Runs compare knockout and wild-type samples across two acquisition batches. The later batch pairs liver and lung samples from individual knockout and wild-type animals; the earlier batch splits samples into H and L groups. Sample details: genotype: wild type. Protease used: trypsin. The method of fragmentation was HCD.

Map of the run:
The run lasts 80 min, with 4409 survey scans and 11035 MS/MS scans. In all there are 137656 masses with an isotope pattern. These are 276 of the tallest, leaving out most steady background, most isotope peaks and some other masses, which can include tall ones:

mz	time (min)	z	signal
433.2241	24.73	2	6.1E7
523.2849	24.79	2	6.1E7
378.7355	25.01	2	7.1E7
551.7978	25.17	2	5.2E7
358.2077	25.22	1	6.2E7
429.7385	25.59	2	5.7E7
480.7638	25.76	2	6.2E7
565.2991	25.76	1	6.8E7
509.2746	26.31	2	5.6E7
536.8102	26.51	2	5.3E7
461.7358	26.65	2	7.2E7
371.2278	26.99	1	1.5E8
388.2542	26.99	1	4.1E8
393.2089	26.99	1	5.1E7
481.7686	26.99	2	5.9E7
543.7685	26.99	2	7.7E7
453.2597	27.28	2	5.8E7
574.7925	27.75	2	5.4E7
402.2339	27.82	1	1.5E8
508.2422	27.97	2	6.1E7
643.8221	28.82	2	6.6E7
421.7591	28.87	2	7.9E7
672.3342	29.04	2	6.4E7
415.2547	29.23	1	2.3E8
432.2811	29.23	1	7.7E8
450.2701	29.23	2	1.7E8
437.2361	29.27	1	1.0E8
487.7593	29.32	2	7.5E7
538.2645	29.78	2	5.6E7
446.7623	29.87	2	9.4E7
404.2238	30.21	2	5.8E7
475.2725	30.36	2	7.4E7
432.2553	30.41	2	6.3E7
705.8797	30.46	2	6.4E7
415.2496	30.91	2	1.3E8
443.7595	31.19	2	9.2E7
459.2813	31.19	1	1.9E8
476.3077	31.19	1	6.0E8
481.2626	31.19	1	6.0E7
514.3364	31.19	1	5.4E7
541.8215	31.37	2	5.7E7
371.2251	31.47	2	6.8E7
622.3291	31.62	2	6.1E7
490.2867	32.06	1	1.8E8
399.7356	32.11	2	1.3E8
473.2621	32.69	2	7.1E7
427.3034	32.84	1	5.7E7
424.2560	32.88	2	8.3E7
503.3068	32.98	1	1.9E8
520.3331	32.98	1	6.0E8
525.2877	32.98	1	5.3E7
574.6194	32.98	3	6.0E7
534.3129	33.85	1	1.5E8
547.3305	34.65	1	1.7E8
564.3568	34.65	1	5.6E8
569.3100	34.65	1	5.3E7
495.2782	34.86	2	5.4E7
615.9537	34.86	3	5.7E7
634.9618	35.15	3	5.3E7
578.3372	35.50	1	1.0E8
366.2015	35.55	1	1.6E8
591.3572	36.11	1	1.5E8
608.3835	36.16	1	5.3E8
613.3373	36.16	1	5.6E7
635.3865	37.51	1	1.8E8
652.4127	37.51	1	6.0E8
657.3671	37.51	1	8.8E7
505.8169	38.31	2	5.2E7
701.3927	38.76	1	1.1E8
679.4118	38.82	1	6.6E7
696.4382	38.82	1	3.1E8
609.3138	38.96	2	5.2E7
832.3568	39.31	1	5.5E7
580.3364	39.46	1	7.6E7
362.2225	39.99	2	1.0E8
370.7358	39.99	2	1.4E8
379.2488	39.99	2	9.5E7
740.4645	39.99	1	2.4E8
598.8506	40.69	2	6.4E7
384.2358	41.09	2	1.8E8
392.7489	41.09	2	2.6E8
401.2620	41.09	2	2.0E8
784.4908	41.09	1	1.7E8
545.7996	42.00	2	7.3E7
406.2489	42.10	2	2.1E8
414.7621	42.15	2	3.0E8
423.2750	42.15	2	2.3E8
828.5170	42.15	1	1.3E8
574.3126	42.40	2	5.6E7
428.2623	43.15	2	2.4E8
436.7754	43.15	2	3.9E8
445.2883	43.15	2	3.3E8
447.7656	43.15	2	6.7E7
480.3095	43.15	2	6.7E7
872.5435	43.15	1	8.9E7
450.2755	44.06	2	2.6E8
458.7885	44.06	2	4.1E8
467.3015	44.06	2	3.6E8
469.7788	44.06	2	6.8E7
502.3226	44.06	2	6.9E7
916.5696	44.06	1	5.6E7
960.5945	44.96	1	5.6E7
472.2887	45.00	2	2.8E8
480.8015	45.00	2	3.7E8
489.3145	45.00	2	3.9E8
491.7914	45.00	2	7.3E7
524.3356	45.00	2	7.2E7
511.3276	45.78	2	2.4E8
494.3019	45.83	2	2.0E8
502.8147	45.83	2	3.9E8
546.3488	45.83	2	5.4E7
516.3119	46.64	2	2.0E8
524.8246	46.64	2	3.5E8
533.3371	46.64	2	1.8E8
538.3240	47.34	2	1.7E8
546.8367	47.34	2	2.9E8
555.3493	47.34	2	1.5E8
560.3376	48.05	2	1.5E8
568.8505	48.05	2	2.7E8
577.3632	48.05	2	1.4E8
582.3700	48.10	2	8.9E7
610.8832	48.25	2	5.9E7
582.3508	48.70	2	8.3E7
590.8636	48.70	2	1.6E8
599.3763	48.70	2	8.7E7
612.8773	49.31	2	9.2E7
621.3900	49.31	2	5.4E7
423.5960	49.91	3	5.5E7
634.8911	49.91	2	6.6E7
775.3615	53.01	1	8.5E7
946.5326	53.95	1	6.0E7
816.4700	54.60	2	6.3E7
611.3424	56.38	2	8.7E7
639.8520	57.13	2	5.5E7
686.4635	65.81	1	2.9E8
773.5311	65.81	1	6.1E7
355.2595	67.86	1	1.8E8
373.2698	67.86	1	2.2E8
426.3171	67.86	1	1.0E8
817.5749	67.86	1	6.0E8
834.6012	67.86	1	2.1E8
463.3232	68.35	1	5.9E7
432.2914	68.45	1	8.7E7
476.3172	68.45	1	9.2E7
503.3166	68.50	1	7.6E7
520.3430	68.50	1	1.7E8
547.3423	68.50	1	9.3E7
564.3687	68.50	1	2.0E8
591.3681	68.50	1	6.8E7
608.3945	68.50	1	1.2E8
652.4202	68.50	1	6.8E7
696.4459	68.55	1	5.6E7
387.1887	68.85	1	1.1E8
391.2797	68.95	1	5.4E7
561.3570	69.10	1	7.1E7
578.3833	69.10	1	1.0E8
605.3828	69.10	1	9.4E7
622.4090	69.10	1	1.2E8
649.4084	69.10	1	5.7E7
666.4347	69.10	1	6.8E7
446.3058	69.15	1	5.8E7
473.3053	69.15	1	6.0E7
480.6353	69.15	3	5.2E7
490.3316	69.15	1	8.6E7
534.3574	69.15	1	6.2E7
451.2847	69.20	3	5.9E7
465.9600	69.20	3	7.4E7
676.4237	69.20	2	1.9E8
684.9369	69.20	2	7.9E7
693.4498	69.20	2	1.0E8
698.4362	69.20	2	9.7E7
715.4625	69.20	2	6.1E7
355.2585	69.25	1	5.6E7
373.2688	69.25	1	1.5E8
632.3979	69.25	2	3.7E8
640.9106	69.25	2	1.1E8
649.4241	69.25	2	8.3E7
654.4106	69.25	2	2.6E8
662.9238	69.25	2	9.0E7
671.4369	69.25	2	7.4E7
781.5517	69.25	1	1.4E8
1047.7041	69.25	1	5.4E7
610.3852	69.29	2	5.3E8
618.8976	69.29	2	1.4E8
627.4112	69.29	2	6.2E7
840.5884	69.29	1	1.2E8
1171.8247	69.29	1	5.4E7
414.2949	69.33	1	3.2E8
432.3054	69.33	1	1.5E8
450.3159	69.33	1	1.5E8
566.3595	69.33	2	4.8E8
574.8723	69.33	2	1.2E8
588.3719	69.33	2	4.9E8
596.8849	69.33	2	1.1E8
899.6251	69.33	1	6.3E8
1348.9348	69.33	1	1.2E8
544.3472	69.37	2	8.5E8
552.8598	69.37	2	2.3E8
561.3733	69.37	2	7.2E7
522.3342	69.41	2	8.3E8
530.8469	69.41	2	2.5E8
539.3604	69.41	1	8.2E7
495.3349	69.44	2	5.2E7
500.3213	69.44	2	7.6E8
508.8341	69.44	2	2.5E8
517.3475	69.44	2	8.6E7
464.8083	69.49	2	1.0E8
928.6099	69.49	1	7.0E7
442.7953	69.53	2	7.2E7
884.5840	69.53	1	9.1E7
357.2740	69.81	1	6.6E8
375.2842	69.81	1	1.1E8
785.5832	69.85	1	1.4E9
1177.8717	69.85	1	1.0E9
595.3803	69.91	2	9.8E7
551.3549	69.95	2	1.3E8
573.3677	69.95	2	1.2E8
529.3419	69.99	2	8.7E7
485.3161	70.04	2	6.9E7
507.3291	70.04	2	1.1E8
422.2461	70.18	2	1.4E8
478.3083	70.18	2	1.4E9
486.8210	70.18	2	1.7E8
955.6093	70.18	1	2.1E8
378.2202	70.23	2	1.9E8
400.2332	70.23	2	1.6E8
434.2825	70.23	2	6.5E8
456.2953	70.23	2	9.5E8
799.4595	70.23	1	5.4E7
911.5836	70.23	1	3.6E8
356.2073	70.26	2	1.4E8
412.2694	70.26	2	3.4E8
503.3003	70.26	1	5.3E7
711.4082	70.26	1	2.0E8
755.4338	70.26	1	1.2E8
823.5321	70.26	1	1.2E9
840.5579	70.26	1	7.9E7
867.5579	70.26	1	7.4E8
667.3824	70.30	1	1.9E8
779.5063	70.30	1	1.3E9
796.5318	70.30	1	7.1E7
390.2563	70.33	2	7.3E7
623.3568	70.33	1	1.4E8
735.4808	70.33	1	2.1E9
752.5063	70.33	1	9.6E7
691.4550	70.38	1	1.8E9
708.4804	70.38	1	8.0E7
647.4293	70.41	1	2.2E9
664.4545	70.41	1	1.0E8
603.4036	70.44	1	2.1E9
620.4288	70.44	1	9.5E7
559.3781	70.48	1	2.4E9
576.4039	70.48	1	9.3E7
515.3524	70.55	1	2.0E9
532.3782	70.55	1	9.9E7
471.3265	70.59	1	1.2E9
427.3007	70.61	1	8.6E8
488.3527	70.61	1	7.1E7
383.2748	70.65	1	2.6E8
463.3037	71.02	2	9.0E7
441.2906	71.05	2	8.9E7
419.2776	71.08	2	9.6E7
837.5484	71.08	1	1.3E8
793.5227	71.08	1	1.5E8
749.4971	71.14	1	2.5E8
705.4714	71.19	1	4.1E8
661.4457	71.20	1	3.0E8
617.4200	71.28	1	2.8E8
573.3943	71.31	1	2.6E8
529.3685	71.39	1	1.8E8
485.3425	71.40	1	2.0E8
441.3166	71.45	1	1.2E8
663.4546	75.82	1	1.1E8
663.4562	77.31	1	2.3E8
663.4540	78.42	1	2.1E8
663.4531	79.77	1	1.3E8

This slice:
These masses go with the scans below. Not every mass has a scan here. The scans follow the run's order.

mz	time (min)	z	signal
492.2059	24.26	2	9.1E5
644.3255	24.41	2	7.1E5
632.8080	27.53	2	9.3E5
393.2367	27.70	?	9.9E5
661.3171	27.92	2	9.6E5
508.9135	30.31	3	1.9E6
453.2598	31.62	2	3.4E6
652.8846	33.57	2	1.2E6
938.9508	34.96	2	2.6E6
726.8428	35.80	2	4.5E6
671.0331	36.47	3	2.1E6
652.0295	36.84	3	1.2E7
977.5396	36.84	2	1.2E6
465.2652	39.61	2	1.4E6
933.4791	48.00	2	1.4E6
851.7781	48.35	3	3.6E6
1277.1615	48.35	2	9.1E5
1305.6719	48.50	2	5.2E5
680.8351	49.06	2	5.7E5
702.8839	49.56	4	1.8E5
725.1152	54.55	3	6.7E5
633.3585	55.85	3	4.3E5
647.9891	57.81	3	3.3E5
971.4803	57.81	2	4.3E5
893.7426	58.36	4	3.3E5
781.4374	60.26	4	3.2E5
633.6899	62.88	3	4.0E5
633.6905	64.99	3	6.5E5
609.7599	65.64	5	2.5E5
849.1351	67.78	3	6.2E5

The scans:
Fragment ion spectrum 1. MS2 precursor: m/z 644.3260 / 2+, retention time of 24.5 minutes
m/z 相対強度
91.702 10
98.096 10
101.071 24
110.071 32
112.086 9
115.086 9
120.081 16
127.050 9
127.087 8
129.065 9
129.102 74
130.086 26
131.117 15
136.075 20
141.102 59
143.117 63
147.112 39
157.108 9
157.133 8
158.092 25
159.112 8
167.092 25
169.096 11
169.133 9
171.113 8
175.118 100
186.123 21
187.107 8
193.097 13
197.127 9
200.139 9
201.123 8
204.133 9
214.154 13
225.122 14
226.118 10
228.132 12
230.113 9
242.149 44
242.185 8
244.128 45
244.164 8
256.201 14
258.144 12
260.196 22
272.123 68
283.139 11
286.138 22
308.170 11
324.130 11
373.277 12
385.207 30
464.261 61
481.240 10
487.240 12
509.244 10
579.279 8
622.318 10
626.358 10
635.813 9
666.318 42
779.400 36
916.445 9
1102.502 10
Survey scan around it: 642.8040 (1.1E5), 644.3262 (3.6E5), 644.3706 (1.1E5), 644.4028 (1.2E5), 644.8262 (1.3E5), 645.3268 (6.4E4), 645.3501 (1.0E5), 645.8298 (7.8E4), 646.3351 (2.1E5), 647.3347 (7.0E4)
Assignments:
  175.118 y1 +R
  464.261 y4 +AFA
  579.279 y5 +D
  666.318 y6 +S
  779.400 y7 +L
  186.123 b1 +(+57.02)-K
  509.244 b4 +GEH
  157.108 y1-H2O
  158.092 y1-NH3
  226.118 b2-NH3
  635.813 parent-NH3++
  324.130 int GEH
  110.071 H immonium
  112.086 R-NH3 immonium
  120.081 F immonium
Peptide matches:
- (+57.02)-KGEHLSDAFAR | 35%
- KGEH(+57.02)LSDAFAR | 30%
Positional isomers that this scan does not fully resolve.

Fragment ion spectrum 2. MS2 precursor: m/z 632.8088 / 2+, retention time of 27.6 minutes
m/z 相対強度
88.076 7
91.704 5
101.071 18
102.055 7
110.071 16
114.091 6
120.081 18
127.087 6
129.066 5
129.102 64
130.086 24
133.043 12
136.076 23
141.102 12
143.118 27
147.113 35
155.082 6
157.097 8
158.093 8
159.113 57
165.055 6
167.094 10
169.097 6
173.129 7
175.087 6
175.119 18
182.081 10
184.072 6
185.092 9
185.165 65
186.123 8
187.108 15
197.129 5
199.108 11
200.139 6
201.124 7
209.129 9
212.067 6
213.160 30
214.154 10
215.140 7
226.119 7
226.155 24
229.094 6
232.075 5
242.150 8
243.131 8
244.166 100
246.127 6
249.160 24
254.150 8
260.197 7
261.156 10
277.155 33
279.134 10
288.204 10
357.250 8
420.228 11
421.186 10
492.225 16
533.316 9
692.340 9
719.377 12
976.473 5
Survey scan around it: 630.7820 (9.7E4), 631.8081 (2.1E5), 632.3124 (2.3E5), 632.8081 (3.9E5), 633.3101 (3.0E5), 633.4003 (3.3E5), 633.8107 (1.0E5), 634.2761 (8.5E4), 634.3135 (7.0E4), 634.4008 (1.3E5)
Assignments:
  147.113 y1 +K
  261.156 y2 +N
  421.186 y3 +C(+57.02)
  492.225 y4 +A
  692.340 y6 +SI
  213.160 b2 +VL
  129.102 y1-H2O
  130.086 y1-NH3
  185.165 a2
  102.055 E immonium
  133.043 C(cam) immonium
Peptide matches:
- VLEAC(+57.02)SIAC(+57.02)NK | 99%

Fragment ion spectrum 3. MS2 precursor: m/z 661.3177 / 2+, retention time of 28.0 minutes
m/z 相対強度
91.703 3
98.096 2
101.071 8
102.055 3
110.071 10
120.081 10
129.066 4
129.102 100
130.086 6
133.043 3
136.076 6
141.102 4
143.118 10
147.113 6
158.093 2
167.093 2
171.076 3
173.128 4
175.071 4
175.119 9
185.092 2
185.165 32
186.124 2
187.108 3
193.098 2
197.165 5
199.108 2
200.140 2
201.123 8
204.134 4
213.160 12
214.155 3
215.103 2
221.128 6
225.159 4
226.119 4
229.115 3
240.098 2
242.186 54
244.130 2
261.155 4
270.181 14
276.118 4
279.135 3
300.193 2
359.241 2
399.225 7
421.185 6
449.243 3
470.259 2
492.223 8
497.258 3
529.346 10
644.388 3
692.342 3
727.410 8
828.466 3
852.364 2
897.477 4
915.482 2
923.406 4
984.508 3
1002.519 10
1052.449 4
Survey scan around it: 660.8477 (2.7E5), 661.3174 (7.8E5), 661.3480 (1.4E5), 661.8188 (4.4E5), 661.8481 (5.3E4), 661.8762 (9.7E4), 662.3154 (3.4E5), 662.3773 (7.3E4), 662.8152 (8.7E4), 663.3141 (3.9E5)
Against scan 2, this peptide measures about 57.02 Da heavier. Shared peaks include that scan's y1, y2, y3, y4 and y6. Shifted by that mass: that scan's b2 to 270.181.
Assignments:
  147.113 y1 +K
  261.155 y2 +N
  421.185 y3 +C(+57.02)
  492.223 y4 +A
  692.342 y6 +SI
  852.364 y7 +C(+57.02)
  923.406 y8 +A
  1052.449 y9 +E
  270.181 b2 +(+57.02)-VL
  399.225 b3 +E
  470.259 b4 +A
  130.086 y1-NH3
  244.130 y2-NH3
  129.102 a1
  242.186 a2
  173.128 int SI-CO
  201.123 int SI
  102.055 E immonium
  133.043 C(cam) immonium
Peptide matches:
- (+57.02)-VLEAC(+57.02)SIAC(+57.02)NK | 70%

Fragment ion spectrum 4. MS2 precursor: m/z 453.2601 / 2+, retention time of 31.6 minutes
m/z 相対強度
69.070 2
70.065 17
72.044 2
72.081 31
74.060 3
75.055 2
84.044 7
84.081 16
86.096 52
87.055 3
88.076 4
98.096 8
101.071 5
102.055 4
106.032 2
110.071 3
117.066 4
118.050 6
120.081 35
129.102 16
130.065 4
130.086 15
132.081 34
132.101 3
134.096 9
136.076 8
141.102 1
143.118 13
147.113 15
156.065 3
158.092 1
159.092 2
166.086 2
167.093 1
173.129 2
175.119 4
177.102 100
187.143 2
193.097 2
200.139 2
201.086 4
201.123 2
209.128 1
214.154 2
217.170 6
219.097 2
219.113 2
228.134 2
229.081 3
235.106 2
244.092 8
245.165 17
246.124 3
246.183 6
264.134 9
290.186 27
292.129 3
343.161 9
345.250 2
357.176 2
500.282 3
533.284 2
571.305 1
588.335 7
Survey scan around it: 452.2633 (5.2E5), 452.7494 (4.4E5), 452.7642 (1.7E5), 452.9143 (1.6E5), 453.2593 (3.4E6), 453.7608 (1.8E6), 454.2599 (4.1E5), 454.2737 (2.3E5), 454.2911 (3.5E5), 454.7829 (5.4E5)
Assignments:
  147.113 y1 +K
  246.183 y2 +V
  345.250 y3 +V
  588.335 y5 +NE
  129.102 y1-H2O
  130.086 y1-NH3
  571.305 y5-NH3
  177.102 a1
  290.186 a2
  200.139 int IN-CO
  228.134 int IN
  244.092 int NE
  343.161 int NEV
  357.176 int INE
  72.081 V immonium
  84.044 E-H2O immonium
  84.081 K-NH3 immonium
  86.096 L/I immonium
  87.055 N immonium
  102.055 E immonium
  120.081 F immonium
Peptide matches:
- (+57.02)-FINEVVK | 50%

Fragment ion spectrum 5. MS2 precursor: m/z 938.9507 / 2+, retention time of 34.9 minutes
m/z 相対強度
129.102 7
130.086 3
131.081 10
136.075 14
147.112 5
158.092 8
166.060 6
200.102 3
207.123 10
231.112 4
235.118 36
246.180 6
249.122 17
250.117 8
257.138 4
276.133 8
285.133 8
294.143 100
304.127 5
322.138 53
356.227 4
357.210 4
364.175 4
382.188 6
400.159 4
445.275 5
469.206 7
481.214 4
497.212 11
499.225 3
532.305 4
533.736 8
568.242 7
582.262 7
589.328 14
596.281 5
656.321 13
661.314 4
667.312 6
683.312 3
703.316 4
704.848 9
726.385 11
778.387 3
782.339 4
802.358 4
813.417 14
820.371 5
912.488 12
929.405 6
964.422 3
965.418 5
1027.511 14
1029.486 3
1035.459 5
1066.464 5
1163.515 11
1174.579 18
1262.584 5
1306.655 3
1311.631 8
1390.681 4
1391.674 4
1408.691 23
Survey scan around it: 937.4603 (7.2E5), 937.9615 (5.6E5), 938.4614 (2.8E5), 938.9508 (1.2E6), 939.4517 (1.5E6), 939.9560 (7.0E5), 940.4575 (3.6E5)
Assignments:
  147.112 y1 +K
  246.180 y2 +V
  445.275 y4 +AQ
  532.305 y5 +S
  589.328 y6 +G
  726.385 y7 +H
  813.417 y8 +S
  912.488 y9 +V
  1027.511 y10 +D
  1174.579 y11 +F
  1311.631 y12 +H
  656.321 y12++
  1408.691 y13 +P
  704.848 y13++
  778.387 y14++ +F
  322.138 b2 +(+57.02)-TY
  469.206 b3 +F
  703.316 b5 +PH
  965.418 b7 +FD
  129.102 y1-H2O
  130.086 y1-NH3
  356.227 y3-H2O
  357.210 y3-NH3
  1390.681 y13-H2O
  1391.674 y13-NH3
  304.127 b2-H2O
  131.081 a1
  294.143 a2
  200.102 int AQ
  207.123 int PH-CO
  235.118 int PH
  257.138 int HF-CO
  285.133 int HF
  382.188 int FPH
  400.159 int HFD
  497.212 int PHFD
  499.225 int HFDV
  596.281 int PHFDV
  683.312 int PHFDVS
  136.075 Y immonium
Peptide matches:
- (+57.02)-TYFPHFDVSHGSAQVK | 70%

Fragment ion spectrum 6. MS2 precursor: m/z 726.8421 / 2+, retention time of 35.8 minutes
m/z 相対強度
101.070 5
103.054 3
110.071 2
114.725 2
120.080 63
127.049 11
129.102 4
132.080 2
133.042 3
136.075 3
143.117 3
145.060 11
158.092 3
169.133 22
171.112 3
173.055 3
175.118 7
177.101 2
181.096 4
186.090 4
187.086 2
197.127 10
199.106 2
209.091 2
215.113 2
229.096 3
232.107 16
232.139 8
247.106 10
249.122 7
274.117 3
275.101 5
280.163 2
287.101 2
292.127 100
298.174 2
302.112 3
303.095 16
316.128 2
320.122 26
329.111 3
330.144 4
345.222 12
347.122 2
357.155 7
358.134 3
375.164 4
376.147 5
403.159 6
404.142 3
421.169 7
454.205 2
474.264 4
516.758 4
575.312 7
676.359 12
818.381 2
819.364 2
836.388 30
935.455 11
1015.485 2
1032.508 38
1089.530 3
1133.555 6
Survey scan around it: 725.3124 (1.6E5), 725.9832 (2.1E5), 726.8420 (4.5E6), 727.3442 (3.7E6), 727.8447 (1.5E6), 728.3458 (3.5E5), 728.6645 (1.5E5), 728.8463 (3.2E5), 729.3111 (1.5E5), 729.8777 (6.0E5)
Assignments:
  175.118 y1 +R
  232.139 y2 +G
  345.222 y3 +L
  474.264 y4 +E
  575.312 y5 +T
  676.359 y6 +T
  836.388 y7 +C(+57.02)
  935.455 y8 +V
  1032.508 y9 +P
  516.758 y9++
  1133.555 y10 +T
  173.055 b1 +(+57.02)-D
  320.122 b2 +F
  421.169 b3 +T
  158.092 y1-NH3
  215.113 y2-NH3
  818.381 y7-H2O
  819.364 y7-NH3
  1015.485 y9-NH3
  302.112 b2-H2O
  403.159 b3-H2O
  145.060 a1
  292.127 a2
  143.117 int LG-CO
  169.133 int PV-CO
  171.112 int LG
  181.096 int TP-H2O
  197.127 int PV
  199.106 int TP
  249.122 int FT
  280.163 int TPV-H2O
  298.174 int TPV
  357.155 int PVC(+57.02)
  120.080 F immonium
  133.042 C(cam) immonium
Peptide matches:
- (+57.02)-DFTPVC(+57.02)TTELGR | 80%
- D(+57.02)FTPVC(+57.02)TTELGR | 5%
Positional isomers that this scan does not fully resolve.

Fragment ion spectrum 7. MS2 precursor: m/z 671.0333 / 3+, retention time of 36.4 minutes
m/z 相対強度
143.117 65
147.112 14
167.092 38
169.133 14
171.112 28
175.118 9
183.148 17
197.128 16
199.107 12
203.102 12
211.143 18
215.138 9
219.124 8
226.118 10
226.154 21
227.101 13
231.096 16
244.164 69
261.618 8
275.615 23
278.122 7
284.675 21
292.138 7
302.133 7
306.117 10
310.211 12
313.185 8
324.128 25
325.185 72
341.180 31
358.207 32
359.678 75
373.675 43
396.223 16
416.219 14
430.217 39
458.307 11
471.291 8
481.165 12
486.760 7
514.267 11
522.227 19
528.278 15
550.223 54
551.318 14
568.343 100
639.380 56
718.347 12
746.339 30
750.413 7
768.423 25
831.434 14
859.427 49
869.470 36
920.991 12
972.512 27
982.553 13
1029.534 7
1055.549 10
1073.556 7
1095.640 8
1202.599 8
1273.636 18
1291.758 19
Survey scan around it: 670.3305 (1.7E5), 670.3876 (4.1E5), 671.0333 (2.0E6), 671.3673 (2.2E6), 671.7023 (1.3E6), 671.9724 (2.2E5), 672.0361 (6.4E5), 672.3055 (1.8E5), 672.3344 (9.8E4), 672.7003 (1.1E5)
Assignments:
  147.112 y1 +K
  244.164 y2 +P
  358.207 y3 +N
  471.291 y4 +L
  568.343 y5 +P
  284.675 y5++
  639.380 y6 +A
  768.423 y7 +E
  869.470 y8 +T
  982.553 y9 +L
  1095.640 y10 +L
  1291.758 y12 +PV
  920.991 y16++
  171.112 b2 +VA
  1029.534 b9
  226.154 y2-H2O
  341.180 y3-NH3
  551.318 y5-NH3
  750.413 y7-H2O
  143.117 a2
  302.133 int TEA
  310.211 int PVL
  325.185 int PLN
  396.223 int APLN
  550.223 int PEEH(+57.02)
  746.339 int PEEH(+57.02)PV
Peptide matches:
- VAPEEH(+57.02)PVLLTEAPLNPK | 50%
- (+57.02)-VAPEEHPVLLTEAPLNPK | 10%
- VAPE(+57.02)EHPVLLTEAPLNPK | 5%
- VAPEE(+57.02)HPVLLTEAPLNPK | 5%
Positional isomers that this scan does not fully resolve.

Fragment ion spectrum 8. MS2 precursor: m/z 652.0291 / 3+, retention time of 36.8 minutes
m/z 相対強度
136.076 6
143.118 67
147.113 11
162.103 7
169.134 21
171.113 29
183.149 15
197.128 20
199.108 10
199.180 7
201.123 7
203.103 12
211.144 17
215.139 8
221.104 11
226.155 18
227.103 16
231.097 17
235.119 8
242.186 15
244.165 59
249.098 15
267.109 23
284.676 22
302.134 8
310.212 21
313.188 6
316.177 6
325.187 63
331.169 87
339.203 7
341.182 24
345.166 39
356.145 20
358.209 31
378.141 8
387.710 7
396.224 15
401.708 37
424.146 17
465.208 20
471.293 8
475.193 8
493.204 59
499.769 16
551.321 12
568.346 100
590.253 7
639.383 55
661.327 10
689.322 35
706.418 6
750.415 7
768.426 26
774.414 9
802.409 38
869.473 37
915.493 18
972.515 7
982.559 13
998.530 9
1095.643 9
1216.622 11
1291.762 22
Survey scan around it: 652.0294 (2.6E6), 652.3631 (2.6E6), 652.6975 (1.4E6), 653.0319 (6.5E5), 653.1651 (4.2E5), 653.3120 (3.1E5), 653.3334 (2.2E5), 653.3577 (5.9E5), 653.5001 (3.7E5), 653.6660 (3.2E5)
Assignments:
  147.113 y1 +K
  244.165 y2 +P
  358.209 y3 +N
  471.293 y4 +L
  568.346 y5 +P
  284.676 y5++
  639.383 y6 +A
  768.426 y7 +E
  869.473 y8 +T
  982.559 y9 +L
  1095.643 y10 +L
  1291.762 y12 +PV
  171.113 b2 +VA
  972.515 b9
  226.155 y2-H2O
  341.182 y3-NH3
  551.321 y5-NH3
  750.415 y7-H2O
  143.118 a2
  302.134 int TEA
  310.212 int PVL
  325.187 int PLN
  356.145 int PEE
  396.224 int APLN
  493.204 int PEEH
  590.253 int PEEHP
  689.322 int PEEHPV
Peptide matches:
- VAPEEHPVLLTEAPLNPK | 95%

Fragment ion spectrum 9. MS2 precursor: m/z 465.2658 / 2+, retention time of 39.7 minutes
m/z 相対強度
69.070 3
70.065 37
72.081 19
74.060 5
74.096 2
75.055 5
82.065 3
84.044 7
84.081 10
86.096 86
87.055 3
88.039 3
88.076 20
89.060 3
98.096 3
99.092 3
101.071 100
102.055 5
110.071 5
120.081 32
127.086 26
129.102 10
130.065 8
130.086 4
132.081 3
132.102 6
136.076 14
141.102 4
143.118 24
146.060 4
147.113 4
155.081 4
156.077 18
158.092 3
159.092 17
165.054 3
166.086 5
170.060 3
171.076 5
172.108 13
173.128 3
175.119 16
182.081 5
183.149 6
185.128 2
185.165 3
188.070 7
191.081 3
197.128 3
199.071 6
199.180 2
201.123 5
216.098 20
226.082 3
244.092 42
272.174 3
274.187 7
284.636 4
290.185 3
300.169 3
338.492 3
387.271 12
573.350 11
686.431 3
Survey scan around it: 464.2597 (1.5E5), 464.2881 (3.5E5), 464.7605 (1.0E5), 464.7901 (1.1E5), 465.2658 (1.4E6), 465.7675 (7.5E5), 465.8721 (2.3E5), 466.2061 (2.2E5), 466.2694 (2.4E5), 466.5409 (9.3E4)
Assignments:
  175.119 y1 +R
  274.187 y2 +V
  387.271 y3 +L
  573.350 y4 +W
  686.431 y5 +I
  244.092 b2 +(+57.02)-AD
  158.092 y1-NH3
  226.082 b2-H2O
  101.071 a1
  216.098 a2
  272.174 int IW-CO
  300.169 int IW
  72.081 V immonium
  86.096 L/I immonium
  88.039 D immonium
  159.092 W immonium
Peptide matches:
- (+57.02)-ADIWLVR | 65%

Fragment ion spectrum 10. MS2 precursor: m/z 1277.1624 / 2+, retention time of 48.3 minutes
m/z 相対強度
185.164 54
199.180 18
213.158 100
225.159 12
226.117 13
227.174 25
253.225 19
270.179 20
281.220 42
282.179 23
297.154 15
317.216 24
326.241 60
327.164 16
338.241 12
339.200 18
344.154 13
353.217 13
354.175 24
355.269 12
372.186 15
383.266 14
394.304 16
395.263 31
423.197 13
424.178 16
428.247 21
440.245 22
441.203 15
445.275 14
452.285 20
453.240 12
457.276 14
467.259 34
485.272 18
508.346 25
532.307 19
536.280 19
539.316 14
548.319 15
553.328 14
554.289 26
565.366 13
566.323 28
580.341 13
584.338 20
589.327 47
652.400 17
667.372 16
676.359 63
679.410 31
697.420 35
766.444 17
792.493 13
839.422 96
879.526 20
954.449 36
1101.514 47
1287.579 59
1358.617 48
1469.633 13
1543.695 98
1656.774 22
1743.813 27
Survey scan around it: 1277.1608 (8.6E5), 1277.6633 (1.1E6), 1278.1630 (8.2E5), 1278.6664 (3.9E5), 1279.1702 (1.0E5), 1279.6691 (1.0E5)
Assignments:
  317.216 y3 +AVK
  445.275 y4 +Q
  532.307 y5 +S
  589.327 y6 +G
  676.359 y7 +S
  839.422 y8 +Y
  954.449 y9 +D
  1101.514 y10 +F
  1287.579 y12 +GE
  1358.617 y13 +A
  1543.695 y15 +GQ
  1656.774 y16 +I
  1743.813 y17 +S
  213.158 b2 +VL
  326.241 b3 +I
  697.420 b8
  428.247 y4-NH3
  1469.633 y14-NH3
  565.366 b6-H2O
  679.410 b8-H2O
  792.493 b9-H2O
  879.526 b10-H2O
  185.164 a2
  199.180 int LI-CO
  227.174 int LI
  344.154 int GSQA
Peptide matches:
- VLILGSGGLSIGQAGEFDYSGSQAVK | 99%

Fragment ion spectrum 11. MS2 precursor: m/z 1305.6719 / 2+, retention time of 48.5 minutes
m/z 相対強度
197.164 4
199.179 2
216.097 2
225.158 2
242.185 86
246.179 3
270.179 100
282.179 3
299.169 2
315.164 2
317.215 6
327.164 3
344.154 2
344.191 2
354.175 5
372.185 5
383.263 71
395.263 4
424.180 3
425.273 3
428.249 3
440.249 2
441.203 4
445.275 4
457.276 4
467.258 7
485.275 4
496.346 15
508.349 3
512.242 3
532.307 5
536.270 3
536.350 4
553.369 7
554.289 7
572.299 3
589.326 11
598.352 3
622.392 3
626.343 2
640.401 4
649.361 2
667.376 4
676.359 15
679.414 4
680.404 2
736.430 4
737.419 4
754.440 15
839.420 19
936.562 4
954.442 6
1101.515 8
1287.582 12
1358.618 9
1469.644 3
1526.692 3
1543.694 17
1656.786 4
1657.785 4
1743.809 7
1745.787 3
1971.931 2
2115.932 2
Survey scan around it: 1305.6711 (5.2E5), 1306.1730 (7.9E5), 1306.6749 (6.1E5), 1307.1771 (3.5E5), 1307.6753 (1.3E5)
Against scan 10, this peptide measures about 57.02 Da heavier. The peaks in common include scan 10's y8, y9, y10, y12, y13, y15, y16 and y17. Shifted by that mass: that scan's b2 to 270.179, b3 to 383.263, b8 to 754.440.
Assignments:
  246.179 y2 +VK
  317.215 y3 +A
  445.275 y4 +Q
  532.307 y5 +S
  589.326 y6 +G
  676.359 y7 +S
  839.420 y8 +Y
  954.442 y9 +D
  1101.515 y10 +F
  1287.582 y12 +GE
  1358.618 y13 +A
  1543.694 y15 +GQ
  1656.786 y16 +I
  1743.809 y17 +S
  270.179 b2 +(+57.02)-VL
  383.263 b3 +I
  496.346 b4 +L
  553.369 b5 +G
  640.401 b6 +S
  754.440 b8 +GG
  428.249 y4-NH3
  572.299 y6-NH3
  1469.644 y14-NH3
  622.392 b6-H2O
  679.414 b7-H2O
  736.430 b8-H2O
  242.185 a2
  216.097 int SQ
  299.169 int IGQ
  315.164 int LGSG
  344.154 int GSQA
  1657.785 y16 iso1
Peptide matches:
- (+57.02)-VLILGSGGLSIGQAGEFDYSGSQAVK | 75%

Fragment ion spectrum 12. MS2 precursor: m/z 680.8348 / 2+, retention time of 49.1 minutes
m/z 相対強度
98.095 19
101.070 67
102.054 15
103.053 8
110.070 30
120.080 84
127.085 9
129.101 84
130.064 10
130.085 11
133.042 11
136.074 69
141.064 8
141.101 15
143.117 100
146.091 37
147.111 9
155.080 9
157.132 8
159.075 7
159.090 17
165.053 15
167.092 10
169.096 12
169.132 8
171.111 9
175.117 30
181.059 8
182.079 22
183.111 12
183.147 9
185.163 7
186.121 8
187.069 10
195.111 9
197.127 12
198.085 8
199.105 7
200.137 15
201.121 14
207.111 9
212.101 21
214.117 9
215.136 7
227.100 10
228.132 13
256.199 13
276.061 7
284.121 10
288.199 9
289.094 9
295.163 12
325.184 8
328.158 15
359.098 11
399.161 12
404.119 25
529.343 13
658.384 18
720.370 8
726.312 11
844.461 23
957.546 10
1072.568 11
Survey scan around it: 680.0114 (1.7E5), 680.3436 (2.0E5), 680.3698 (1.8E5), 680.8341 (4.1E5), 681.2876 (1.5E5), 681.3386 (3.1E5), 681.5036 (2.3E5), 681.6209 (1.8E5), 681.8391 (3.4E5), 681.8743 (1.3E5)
Assignments:
  175.117 y1 +R
  288.199 y2 +L
  529.343 y4 +QI
  658.384 y5 +E
  844.461 y6 +W
  957.546 y7 +L
  1072.568 y8 +D
  289.094 b2 +(+57.02)-AC(+57.02)
  404.119 b3 +D
  101.070 a1
  102.054 E immonium
  133.042 C(cam) immonium
  159.090 W immonium
Peptide matches:
- (+57.02)-AC(+57.02)DLWEQILR | 90%

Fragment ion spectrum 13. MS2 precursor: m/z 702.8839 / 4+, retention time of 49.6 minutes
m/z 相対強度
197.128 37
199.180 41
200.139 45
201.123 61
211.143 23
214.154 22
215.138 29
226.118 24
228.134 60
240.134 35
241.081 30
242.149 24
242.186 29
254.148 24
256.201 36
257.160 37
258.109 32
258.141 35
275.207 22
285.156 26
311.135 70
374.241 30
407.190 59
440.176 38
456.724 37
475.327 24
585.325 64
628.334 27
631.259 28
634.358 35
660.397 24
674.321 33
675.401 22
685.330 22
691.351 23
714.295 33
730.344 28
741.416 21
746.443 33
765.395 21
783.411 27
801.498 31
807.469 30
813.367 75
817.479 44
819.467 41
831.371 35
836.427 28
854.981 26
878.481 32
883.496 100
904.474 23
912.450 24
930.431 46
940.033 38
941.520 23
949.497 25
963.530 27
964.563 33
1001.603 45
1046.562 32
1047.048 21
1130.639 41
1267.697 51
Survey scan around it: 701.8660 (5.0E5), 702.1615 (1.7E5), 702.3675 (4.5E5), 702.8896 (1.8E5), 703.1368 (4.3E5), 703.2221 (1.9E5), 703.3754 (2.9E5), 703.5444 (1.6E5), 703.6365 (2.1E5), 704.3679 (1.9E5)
Assignments:
  275.207 y2 +KK
  475.327 y4 +SL
  675.401 y6 +AE
  746.443 y7 +A
  817.479 y8 +A
  1001.603 y10 +AL
  1130.639 y11 +E
  1267.697 y12 +H
  634.358 y12++
  741.416 y14++ +TL
  819.467 y16++ +GV
  854.981 y17++ +A
  883.496 y18++ +G
  940.033 y19++ +I
  631.259 b5
  730.344 b6 +V
  831.371 b7 +T
  904.474 b17++
  813.367 b7-H2O
  407.190 b7-H2O++
  912.450 b8-H2O
  456.724 b8-H2O++
  228.134 int AGV
  242.149 int IGA
  285.156 int GAGV
Peptide matches:
- (+57.02)-SKDDQVTVIGAGVTLHEALAAAESLKK | 30%
- SKD(+57.02)DQVTVIGAGVTLHEALAAAESLKK | 10%
- SKDD(+57.02)QVTVIGAGVTLHEALAAAESLKK | 10%
- SK(+57.02)DDQVTVIGAGVTLHEALAAAESLKK | 5%
Positional isomers that this scan does not fully resolve.

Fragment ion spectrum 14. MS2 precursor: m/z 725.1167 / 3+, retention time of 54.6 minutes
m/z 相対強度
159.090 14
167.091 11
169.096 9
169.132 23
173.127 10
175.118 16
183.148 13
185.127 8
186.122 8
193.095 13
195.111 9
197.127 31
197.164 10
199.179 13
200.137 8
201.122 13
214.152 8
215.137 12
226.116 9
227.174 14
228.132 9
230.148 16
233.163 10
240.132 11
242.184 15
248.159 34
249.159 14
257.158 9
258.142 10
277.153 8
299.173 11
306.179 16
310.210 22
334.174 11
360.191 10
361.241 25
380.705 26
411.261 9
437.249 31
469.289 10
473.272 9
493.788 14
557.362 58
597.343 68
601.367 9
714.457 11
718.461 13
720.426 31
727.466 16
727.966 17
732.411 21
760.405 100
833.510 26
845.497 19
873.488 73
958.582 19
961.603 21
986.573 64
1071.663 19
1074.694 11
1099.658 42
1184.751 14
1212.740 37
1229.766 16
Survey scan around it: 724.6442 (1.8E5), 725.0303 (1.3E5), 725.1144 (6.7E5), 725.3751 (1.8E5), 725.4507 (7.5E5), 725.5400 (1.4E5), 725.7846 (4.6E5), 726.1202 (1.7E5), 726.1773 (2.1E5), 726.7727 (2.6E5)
Assignments:
  248.159 y2 +TK
  361.241 y3 +L
  557.362 y5 +PV
  720.426 y6 +Y
  833.510 y7 +L
  961.603 y8 +K
  1074.694 y9 +L
  469.289 b4
  597.343 b5 +Q
  299.173 b5++
  760.405 b6 +Y
  380.705 b6++
  873.488 b7 +L
  437.249 b7++
  986.573 b8 +L
  493.788 b8++
  1099.658 b9 +L
  1212.740 b10 +L
  727.466 b12++ +KL
  230.148 y2-H2O
  718.461 b12-H2O++
  732.411 a6
  845.497 a7
  958.582 a8
  1071.663 a9
  1184.751 a10
  169.132 int PV-CO
  185.127 int AL
  197.127 int PV
  199.179 int LL-CO
  215.137 int LT
  227.174 int LL
  242.184 int LK
  249.159 int YL-CO
  277.153 int YL
  310.210 int PVL
  360.191 int YPV
  411.261 int PVLT
  473.272 int LYPV
  727.966 b12++ iso1
Peptide matches:
- (+57.02)-RALAQYLLLLKLYPVLTK | 60%

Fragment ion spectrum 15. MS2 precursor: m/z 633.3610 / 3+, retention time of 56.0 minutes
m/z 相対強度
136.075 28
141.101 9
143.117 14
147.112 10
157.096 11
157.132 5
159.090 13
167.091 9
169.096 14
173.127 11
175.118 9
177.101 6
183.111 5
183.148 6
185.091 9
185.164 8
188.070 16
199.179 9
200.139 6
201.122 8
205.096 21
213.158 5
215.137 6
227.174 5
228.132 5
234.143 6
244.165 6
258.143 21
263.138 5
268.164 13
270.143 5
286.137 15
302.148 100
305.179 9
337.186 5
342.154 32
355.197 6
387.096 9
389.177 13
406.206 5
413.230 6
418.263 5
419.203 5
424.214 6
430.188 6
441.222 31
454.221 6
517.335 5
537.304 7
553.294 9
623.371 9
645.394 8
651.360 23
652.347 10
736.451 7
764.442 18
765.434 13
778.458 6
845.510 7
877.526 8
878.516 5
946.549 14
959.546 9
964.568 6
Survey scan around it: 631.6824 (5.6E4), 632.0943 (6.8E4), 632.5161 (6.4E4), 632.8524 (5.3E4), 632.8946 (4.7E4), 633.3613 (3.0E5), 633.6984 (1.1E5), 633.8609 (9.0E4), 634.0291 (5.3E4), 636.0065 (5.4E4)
Assignments:
  147.112 y1 +K
  234.143 y2 +S
  305.179 y3 +A
  418.263 y4 +L
  517.335 y5 +V
  645.394 y6 +Q
  845.510 y8 +SI
  959.546 y9 +N
  157.096 b1 +(+57.02)-V
  286.137 b2 +E
  454.221 b4 +PA
  553.294 b5 +V
  201.122 y4-NH3++
  258.143 a2
  355.197 a3
Peptide matches:
- (+57.02)-VEPAVSSIVNSIQVLASK | 90%

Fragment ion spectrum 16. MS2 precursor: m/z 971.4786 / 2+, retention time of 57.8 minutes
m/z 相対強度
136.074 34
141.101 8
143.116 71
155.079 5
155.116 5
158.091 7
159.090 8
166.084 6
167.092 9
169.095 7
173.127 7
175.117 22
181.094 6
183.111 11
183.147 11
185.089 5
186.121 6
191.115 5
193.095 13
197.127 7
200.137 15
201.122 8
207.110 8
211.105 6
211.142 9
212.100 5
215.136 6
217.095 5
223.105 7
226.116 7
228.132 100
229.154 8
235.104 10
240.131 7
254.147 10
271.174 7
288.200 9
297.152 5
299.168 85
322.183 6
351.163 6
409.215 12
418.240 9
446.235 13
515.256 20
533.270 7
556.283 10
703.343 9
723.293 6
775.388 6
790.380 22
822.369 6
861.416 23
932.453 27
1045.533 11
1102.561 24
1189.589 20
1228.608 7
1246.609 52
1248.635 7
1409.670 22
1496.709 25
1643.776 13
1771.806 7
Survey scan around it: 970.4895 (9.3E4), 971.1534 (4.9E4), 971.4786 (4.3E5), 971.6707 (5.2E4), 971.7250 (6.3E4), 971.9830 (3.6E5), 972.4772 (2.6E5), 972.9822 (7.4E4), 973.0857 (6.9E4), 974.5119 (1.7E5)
Assignments:
  175.117 y1 +R
  322.183 y2 +F
  409.215 y3 +S
  556.283 y4 +F
  703.343 y5 +F
  790.380 y6 +S
  861.416 y7 +A
  932.453 y8 +A
  1045.533 y9 +L
  1102.561 y10 +G
  1189.589 y11 +S
  1246.609 y12 +G
  1409.670 y13 +Y
  1496.709 y14 +S
  1643.776 y15 +F
  228.132 b2 +(+57.02)-IG
  299.168 b3 +A
  446.235 b4 +F
  533.270 b5 +S
  158.091 y1-NH3
  1228.608 y12-H2O
  515.256 b5-H2O
  822.369 b8-H2O
  143.116 a1
  200.137 a2
  271.174 a3
  418.240 a4
  207.110 int FS-CO
  217.095 int FS-H2O
  235.104 int FS
  136.074 Y immonium
Peptide matches:
- (+57.02)-IGAFSYGSGLAASFFSFR | 75%

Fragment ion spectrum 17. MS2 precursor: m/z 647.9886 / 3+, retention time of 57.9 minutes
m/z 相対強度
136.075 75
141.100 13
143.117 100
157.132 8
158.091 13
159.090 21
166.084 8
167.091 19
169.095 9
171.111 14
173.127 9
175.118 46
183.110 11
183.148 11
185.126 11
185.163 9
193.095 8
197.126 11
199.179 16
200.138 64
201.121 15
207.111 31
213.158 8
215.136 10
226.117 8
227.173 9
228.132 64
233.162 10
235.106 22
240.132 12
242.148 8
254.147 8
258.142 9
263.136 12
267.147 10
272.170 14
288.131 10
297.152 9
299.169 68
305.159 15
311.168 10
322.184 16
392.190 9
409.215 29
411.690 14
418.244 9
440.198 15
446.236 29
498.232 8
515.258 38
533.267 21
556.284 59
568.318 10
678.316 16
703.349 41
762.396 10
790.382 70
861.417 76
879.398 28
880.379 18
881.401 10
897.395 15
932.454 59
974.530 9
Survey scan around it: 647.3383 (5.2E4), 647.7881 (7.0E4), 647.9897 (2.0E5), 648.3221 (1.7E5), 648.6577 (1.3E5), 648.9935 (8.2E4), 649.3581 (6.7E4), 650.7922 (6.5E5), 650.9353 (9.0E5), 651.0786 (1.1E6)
Assignments:
  175.118 y1 +R
  322.184 y2 +F
  409.215 y3 +S
  556.284 y4 +F
  703.349 y5 +F
  790.382 y6 +S
  861.417 y7 +A
  932.454 y8 +A
  171.111 b1 +(+57.02)-I
  228.132 b2 +G
  299.169 b3 +A
  446.236 b4 +F
  533.267 b5 +S
  897.395 b9
  158.091 y1-NH3
  305.159 y2-NH3
  392.190 y3-NH3
  515.258 b5-H2O
  678.316 b6-H2O
  879.398 b9-H2O
  143.117 a1
  200.138 a2
  418.244 a4
  157.132 int LA-CO
  185.126 int LA
  207.111 int FS-CO
  235.106 int FS
  240.132 int SGL-H2O
  242.148 int GLA
  258.142 int SGL
  136.075 Y immonium
Peptide matches:
- (+57.02)-IGAFSYGSGLAASFFSFR | 90%

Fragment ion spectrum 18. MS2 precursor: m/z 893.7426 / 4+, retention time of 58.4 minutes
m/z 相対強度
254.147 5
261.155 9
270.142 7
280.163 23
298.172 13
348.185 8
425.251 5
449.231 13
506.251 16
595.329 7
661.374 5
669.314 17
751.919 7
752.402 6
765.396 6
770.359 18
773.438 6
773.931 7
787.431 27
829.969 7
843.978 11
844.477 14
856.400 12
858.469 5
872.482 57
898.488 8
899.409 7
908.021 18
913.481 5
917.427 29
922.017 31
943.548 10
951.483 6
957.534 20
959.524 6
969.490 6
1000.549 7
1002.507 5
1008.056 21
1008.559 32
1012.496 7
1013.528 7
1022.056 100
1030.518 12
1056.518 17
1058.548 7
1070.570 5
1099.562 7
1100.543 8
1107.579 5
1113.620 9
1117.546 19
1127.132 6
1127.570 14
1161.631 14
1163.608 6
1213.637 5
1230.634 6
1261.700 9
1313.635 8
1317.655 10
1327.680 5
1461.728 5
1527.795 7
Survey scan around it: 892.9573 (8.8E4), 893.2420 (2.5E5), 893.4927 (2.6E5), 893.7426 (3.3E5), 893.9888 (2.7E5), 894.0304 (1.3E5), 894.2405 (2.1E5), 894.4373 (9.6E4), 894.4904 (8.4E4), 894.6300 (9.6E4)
Assignments:
  261.155 y2 +NK
  348.185 y3 +S
  449.231 y4 +T
  506.251 y5 +G
  669.314 y6 +Y
  770.359 y7 +T
  917.427 y8 +F
  1030.518 y9 +I
  1117.546 y10 +S
  1230.634 y11 +I
  1317.655 y12 +S
  1527.795 y14 +PL
  751.919 b13++
  787.431 b14++ +A
  843.978 b15++ +I
  872.482 b16++ +G
  922.017 b17++ +V
  957.534 b18++ +A
  1022.056 b19++ +E
  1070.570 b20++ +P
  1127.132 b21++ +L
  899.409 y8-H2O
  1012.496 y9-H2O
  1107.579 y21-NH3++
  1008.559 b9-NH3
  661.374 b12-H2O++
  1013.528 b19-NH3++
  1161.631 b22-H2O++
  1261.700 b24-H2O++
  280.163 int PLS-H2O
  298.172 int PLS
  844.477 b15++ iso1
Peptide matches:
- AGLC(+57.02)RRVLVQVSYAIGVAEPLSISIFTYGTSNK via the M+2 peak | 99%

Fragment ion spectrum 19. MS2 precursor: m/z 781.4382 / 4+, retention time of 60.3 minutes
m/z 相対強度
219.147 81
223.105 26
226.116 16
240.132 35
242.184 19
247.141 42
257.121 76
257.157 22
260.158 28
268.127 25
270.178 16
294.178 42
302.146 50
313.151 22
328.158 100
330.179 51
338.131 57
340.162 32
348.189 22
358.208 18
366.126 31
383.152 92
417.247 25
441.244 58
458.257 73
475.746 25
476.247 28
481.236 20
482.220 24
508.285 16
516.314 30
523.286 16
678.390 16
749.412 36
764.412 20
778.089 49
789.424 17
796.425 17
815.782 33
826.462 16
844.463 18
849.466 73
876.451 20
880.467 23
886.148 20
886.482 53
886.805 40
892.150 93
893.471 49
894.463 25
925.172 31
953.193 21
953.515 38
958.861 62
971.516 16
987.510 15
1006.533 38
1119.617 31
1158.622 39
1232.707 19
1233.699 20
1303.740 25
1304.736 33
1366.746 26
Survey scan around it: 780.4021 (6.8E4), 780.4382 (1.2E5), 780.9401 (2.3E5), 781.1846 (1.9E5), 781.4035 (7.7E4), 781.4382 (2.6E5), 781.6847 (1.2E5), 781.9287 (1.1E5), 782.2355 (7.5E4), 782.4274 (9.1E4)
Assignments:
  749.412 y12++
  849.466 y14++ +IS
  987.510 b9
  886.482 b17++
  240.132 b3-H2O
Peptide matches:
- GLSMNWLKGPIAVGISFTTFDLMQILLR via the M+1 peak | 35%

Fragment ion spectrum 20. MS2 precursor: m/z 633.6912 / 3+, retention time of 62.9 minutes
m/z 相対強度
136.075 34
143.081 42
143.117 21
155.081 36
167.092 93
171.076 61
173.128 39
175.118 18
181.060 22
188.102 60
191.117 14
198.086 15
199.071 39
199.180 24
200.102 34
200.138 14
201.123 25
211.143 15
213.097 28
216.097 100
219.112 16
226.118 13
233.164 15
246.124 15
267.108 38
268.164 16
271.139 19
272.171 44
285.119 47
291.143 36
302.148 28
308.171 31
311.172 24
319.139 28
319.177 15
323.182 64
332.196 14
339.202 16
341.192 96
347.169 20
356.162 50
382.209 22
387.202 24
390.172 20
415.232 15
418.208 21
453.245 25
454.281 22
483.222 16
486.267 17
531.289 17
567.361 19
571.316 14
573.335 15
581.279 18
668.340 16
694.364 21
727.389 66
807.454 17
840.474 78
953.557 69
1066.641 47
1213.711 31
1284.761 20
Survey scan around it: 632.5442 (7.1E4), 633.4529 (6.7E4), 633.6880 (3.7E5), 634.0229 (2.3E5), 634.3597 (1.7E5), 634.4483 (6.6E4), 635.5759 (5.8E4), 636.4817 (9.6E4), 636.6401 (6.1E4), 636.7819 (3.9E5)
Assignments:
  341.192 y2 +H(+57.02)K
  454.281 y3 +L
  567.361 y4 +L
  727.389 y5 +C(+57.02)
  840.474 y6 +L
  953.557 y7 +L
  1066.641 y8 +L
  1213.711 y9 +F
  216.097 b2 +NT
  323.182 y2-H2O
  198.086 b2-H2O
  199.071 b2-NH3
  285.119 b3-H2O
  668.340 b8-H2O
  188.102 a2
  200.102 int AGA
  271.139 int AGAA
  332.196 int AFL
  347.169 int GAAF
  387.202 int LLC(+57.02)
Peptide matches:
- NTSLAGAAFLLLC(+57.02)LLH(+57.02)K | 75%

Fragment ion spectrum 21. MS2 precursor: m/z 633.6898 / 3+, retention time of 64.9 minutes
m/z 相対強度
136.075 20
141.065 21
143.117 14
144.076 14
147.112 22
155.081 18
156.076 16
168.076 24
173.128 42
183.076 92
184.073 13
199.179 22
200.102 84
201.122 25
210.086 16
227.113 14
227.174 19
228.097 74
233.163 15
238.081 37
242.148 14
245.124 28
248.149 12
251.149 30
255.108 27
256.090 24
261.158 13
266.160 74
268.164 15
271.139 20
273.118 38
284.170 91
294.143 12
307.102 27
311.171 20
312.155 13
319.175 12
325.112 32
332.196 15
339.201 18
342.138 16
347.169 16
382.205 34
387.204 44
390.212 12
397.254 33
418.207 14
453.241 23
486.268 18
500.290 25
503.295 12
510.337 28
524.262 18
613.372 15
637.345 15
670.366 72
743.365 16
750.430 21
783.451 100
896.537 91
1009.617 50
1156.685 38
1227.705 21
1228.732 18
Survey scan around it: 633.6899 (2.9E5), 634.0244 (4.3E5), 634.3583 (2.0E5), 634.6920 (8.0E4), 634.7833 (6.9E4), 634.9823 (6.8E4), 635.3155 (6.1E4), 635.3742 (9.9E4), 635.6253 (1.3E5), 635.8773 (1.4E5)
Assignments:
  147.112 y1 +K
  284.170 y2 +H
  397.254 y3 +L
  510.337 y4 +L
  670.366 y5 +C(+57.02)
  783.451 y6 +L
  896.537 y7 +L
  1009.617 y8 +L
  1156.685 y9 +F
  273.118 b2 +(+57.02)-NT
  743.365 b8
  266.160 y2-H2O
  255.108 b2-H2O
  256.090 b2-NH3
  342.138 b3-H2O
  144.076 a1
  245.124 a2
  200.102 int AGA
  242.148 int LAG
  271.139 int AGAA
  332.196 int AFL
  347.169 int GAAF
  387.204 int LLC(+57.02)
  500.290 int LLLC(+57.02)
  524.262 int C(+57.02)LLH
Peptide matches:
- (+57.02)-NTSLAGAAFLLLC(+57.02)LLHK | 70%

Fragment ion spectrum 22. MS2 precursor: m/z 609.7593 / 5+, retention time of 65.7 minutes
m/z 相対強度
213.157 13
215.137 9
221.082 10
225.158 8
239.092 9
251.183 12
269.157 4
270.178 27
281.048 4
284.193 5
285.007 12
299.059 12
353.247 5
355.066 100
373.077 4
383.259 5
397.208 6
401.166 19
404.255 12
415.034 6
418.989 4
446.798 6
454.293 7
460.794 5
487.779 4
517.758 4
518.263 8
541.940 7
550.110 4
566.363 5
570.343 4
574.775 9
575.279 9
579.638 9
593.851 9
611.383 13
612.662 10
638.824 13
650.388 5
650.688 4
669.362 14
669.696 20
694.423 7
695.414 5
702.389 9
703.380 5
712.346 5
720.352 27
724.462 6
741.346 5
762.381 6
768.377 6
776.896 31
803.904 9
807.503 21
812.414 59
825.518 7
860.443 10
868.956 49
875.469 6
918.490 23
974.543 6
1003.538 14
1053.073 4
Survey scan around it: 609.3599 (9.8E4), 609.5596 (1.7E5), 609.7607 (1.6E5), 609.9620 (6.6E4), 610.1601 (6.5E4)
Assignments: no assignments
Peptide matches: none found

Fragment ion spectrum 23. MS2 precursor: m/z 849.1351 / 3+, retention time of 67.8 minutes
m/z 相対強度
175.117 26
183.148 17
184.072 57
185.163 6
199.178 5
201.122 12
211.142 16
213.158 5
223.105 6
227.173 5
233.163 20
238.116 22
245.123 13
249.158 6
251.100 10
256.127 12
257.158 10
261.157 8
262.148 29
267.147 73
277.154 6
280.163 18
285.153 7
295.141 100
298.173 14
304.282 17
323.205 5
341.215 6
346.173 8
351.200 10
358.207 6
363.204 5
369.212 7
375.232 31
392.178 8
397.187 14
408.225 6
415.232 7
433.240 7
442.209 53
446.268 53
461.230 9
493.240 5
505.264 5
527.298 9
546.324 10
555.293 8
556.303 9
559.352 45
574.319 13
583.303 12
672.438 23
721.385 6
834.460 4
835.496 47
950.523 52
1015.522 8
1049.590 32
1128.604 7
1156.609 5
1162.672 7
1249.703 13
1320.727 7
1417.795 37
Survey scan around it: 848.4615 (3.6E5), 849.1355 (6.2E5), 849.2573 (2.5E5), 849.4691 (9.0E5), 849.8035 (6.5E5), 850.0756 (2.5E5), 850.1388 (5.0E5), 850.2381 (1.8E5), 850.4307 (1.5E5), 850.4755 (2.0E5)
Assignments:
  175.117 y1 +R
  262.148 y2 +S
  375.232 y3 +I
  446.268 y4 +A
  559.352 y5 +L
  672.438 y6 +L
  835.496 y7 +Y
  950.523 y8 +D
  1049.590 y9 +V
  1162.672 y10 +L
  1249.703 y11 +S
  1417.795 y13 +PA
  295.141 b2 +FF
  442.209 b3 +F
  555.293 b4 +I
  1015.522 b8
  1128.604 b9 +L
  245.123 y2-NH3
  358.207 y3-NH3
  267.147 a2
  527.298 a4
  183.148 int IP-CO
  185.163 int LV-CO
  199.178 int LL-CO
  201.122 int LS
  211.142 int IP
  213.158 int LV
  223.105 int SY-CO
  227.173 int LL
  233.163 int FI-CO
  238.116 int PAS-H2O
  249.158 int YL-CO
  251.100 int SY
  256.127 int PAS
  261.157 int FI
  277.154 int YL
  280.163 int PLS-H2O
  298.173 int PLS
  369.212 int LPAS
  392.178 int DYL
  408.225 int FFI
  505.264 int DYLL
  574.319 int PLSYL
  583.303 int PASLVD
Peptide matches:
- FFFIPLSYLPASLVDYLLAISR | 90%

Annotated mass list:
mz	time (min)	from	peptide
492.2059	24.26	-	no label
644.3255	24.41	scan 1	(+57.02)-KGEHLSDAFAR (only a guess)
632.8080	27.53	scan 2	VLEAC(+57.02)SIAC(+57.02)NK
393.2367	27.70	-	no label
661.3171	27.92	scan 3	(+57.02)-VLEAC(+57.02)SIAC(+57.02)NK (uncertain)
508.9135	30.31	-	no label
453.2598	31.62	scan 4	(+57.02)-FINEVVK (uncertain)
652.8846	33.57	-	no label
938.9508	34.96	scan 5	(+57.02)-TYFPHFDVSHGSAQVK (uncertain)
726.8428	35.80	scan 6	(+57.02)-DFTPVC(+57.02)TTELGR (site uncertain)
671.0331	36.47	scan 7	VAPEEH(+57.02)PVLLTEAPLNPK (only a guess)
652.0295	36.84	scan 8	VAPEEHPVLLTEAPLNPK
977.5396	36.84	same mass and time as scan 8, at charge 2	VAPEEHPVLLTEAPLNPK
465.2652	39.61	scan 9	(+57.02)-ADIWLVR (uncertain)
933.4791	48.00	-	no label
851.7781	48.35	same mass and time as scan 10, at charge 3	VLILGSGGLSIGQAGEFDYSGSQAVK
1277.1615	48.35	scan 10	VLILGSGGLSIGQAGEFDYSGSQAVK
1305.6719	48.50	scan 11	(+57.02)-VLILGSGGLSIGQAGEFDYSGSQAVK (uncertain)
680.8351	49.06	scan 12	(+57.02)-AC(+57.02)DLWEQILR
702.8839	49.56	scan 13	(+57.02)-SKDDQVTVIGAGVTLHEALAAAESLKK (only a guess)
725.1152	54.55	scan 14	(+57.02)-RALAQYLLLLKLYPVLTK (uncertain)
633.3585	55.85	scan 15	(+57.02)-VEPAVSSIVNSIQVLASK
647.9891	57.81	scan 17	(+57.02)-IGAFSYGSGLAASFFSFR
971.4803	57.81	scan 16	(+57.02)-IGAFSYGSGLAASFFSFR (uncertain)
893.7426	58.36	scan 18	AGLC(+57.02)RRVLVQVSYAIGVAEPLSISIFTYGTSNK via the M+2 peak
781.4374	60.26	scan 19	GLSMNWLKGPIAVGISFTTFDLMQILLR via the M+1 peak (only a guess)
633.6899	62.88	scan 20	NTSLAGAAFLLLC(+57.02)LLH(+57.02)K (uncertain)
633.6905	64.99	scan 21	(+57.02)-NTSLAGAAFLLLC(+57.02)LLHK (uncertain)
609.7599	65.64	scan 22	no label
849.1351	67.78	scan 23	FFFIPLSYLPASLVDYLLAISR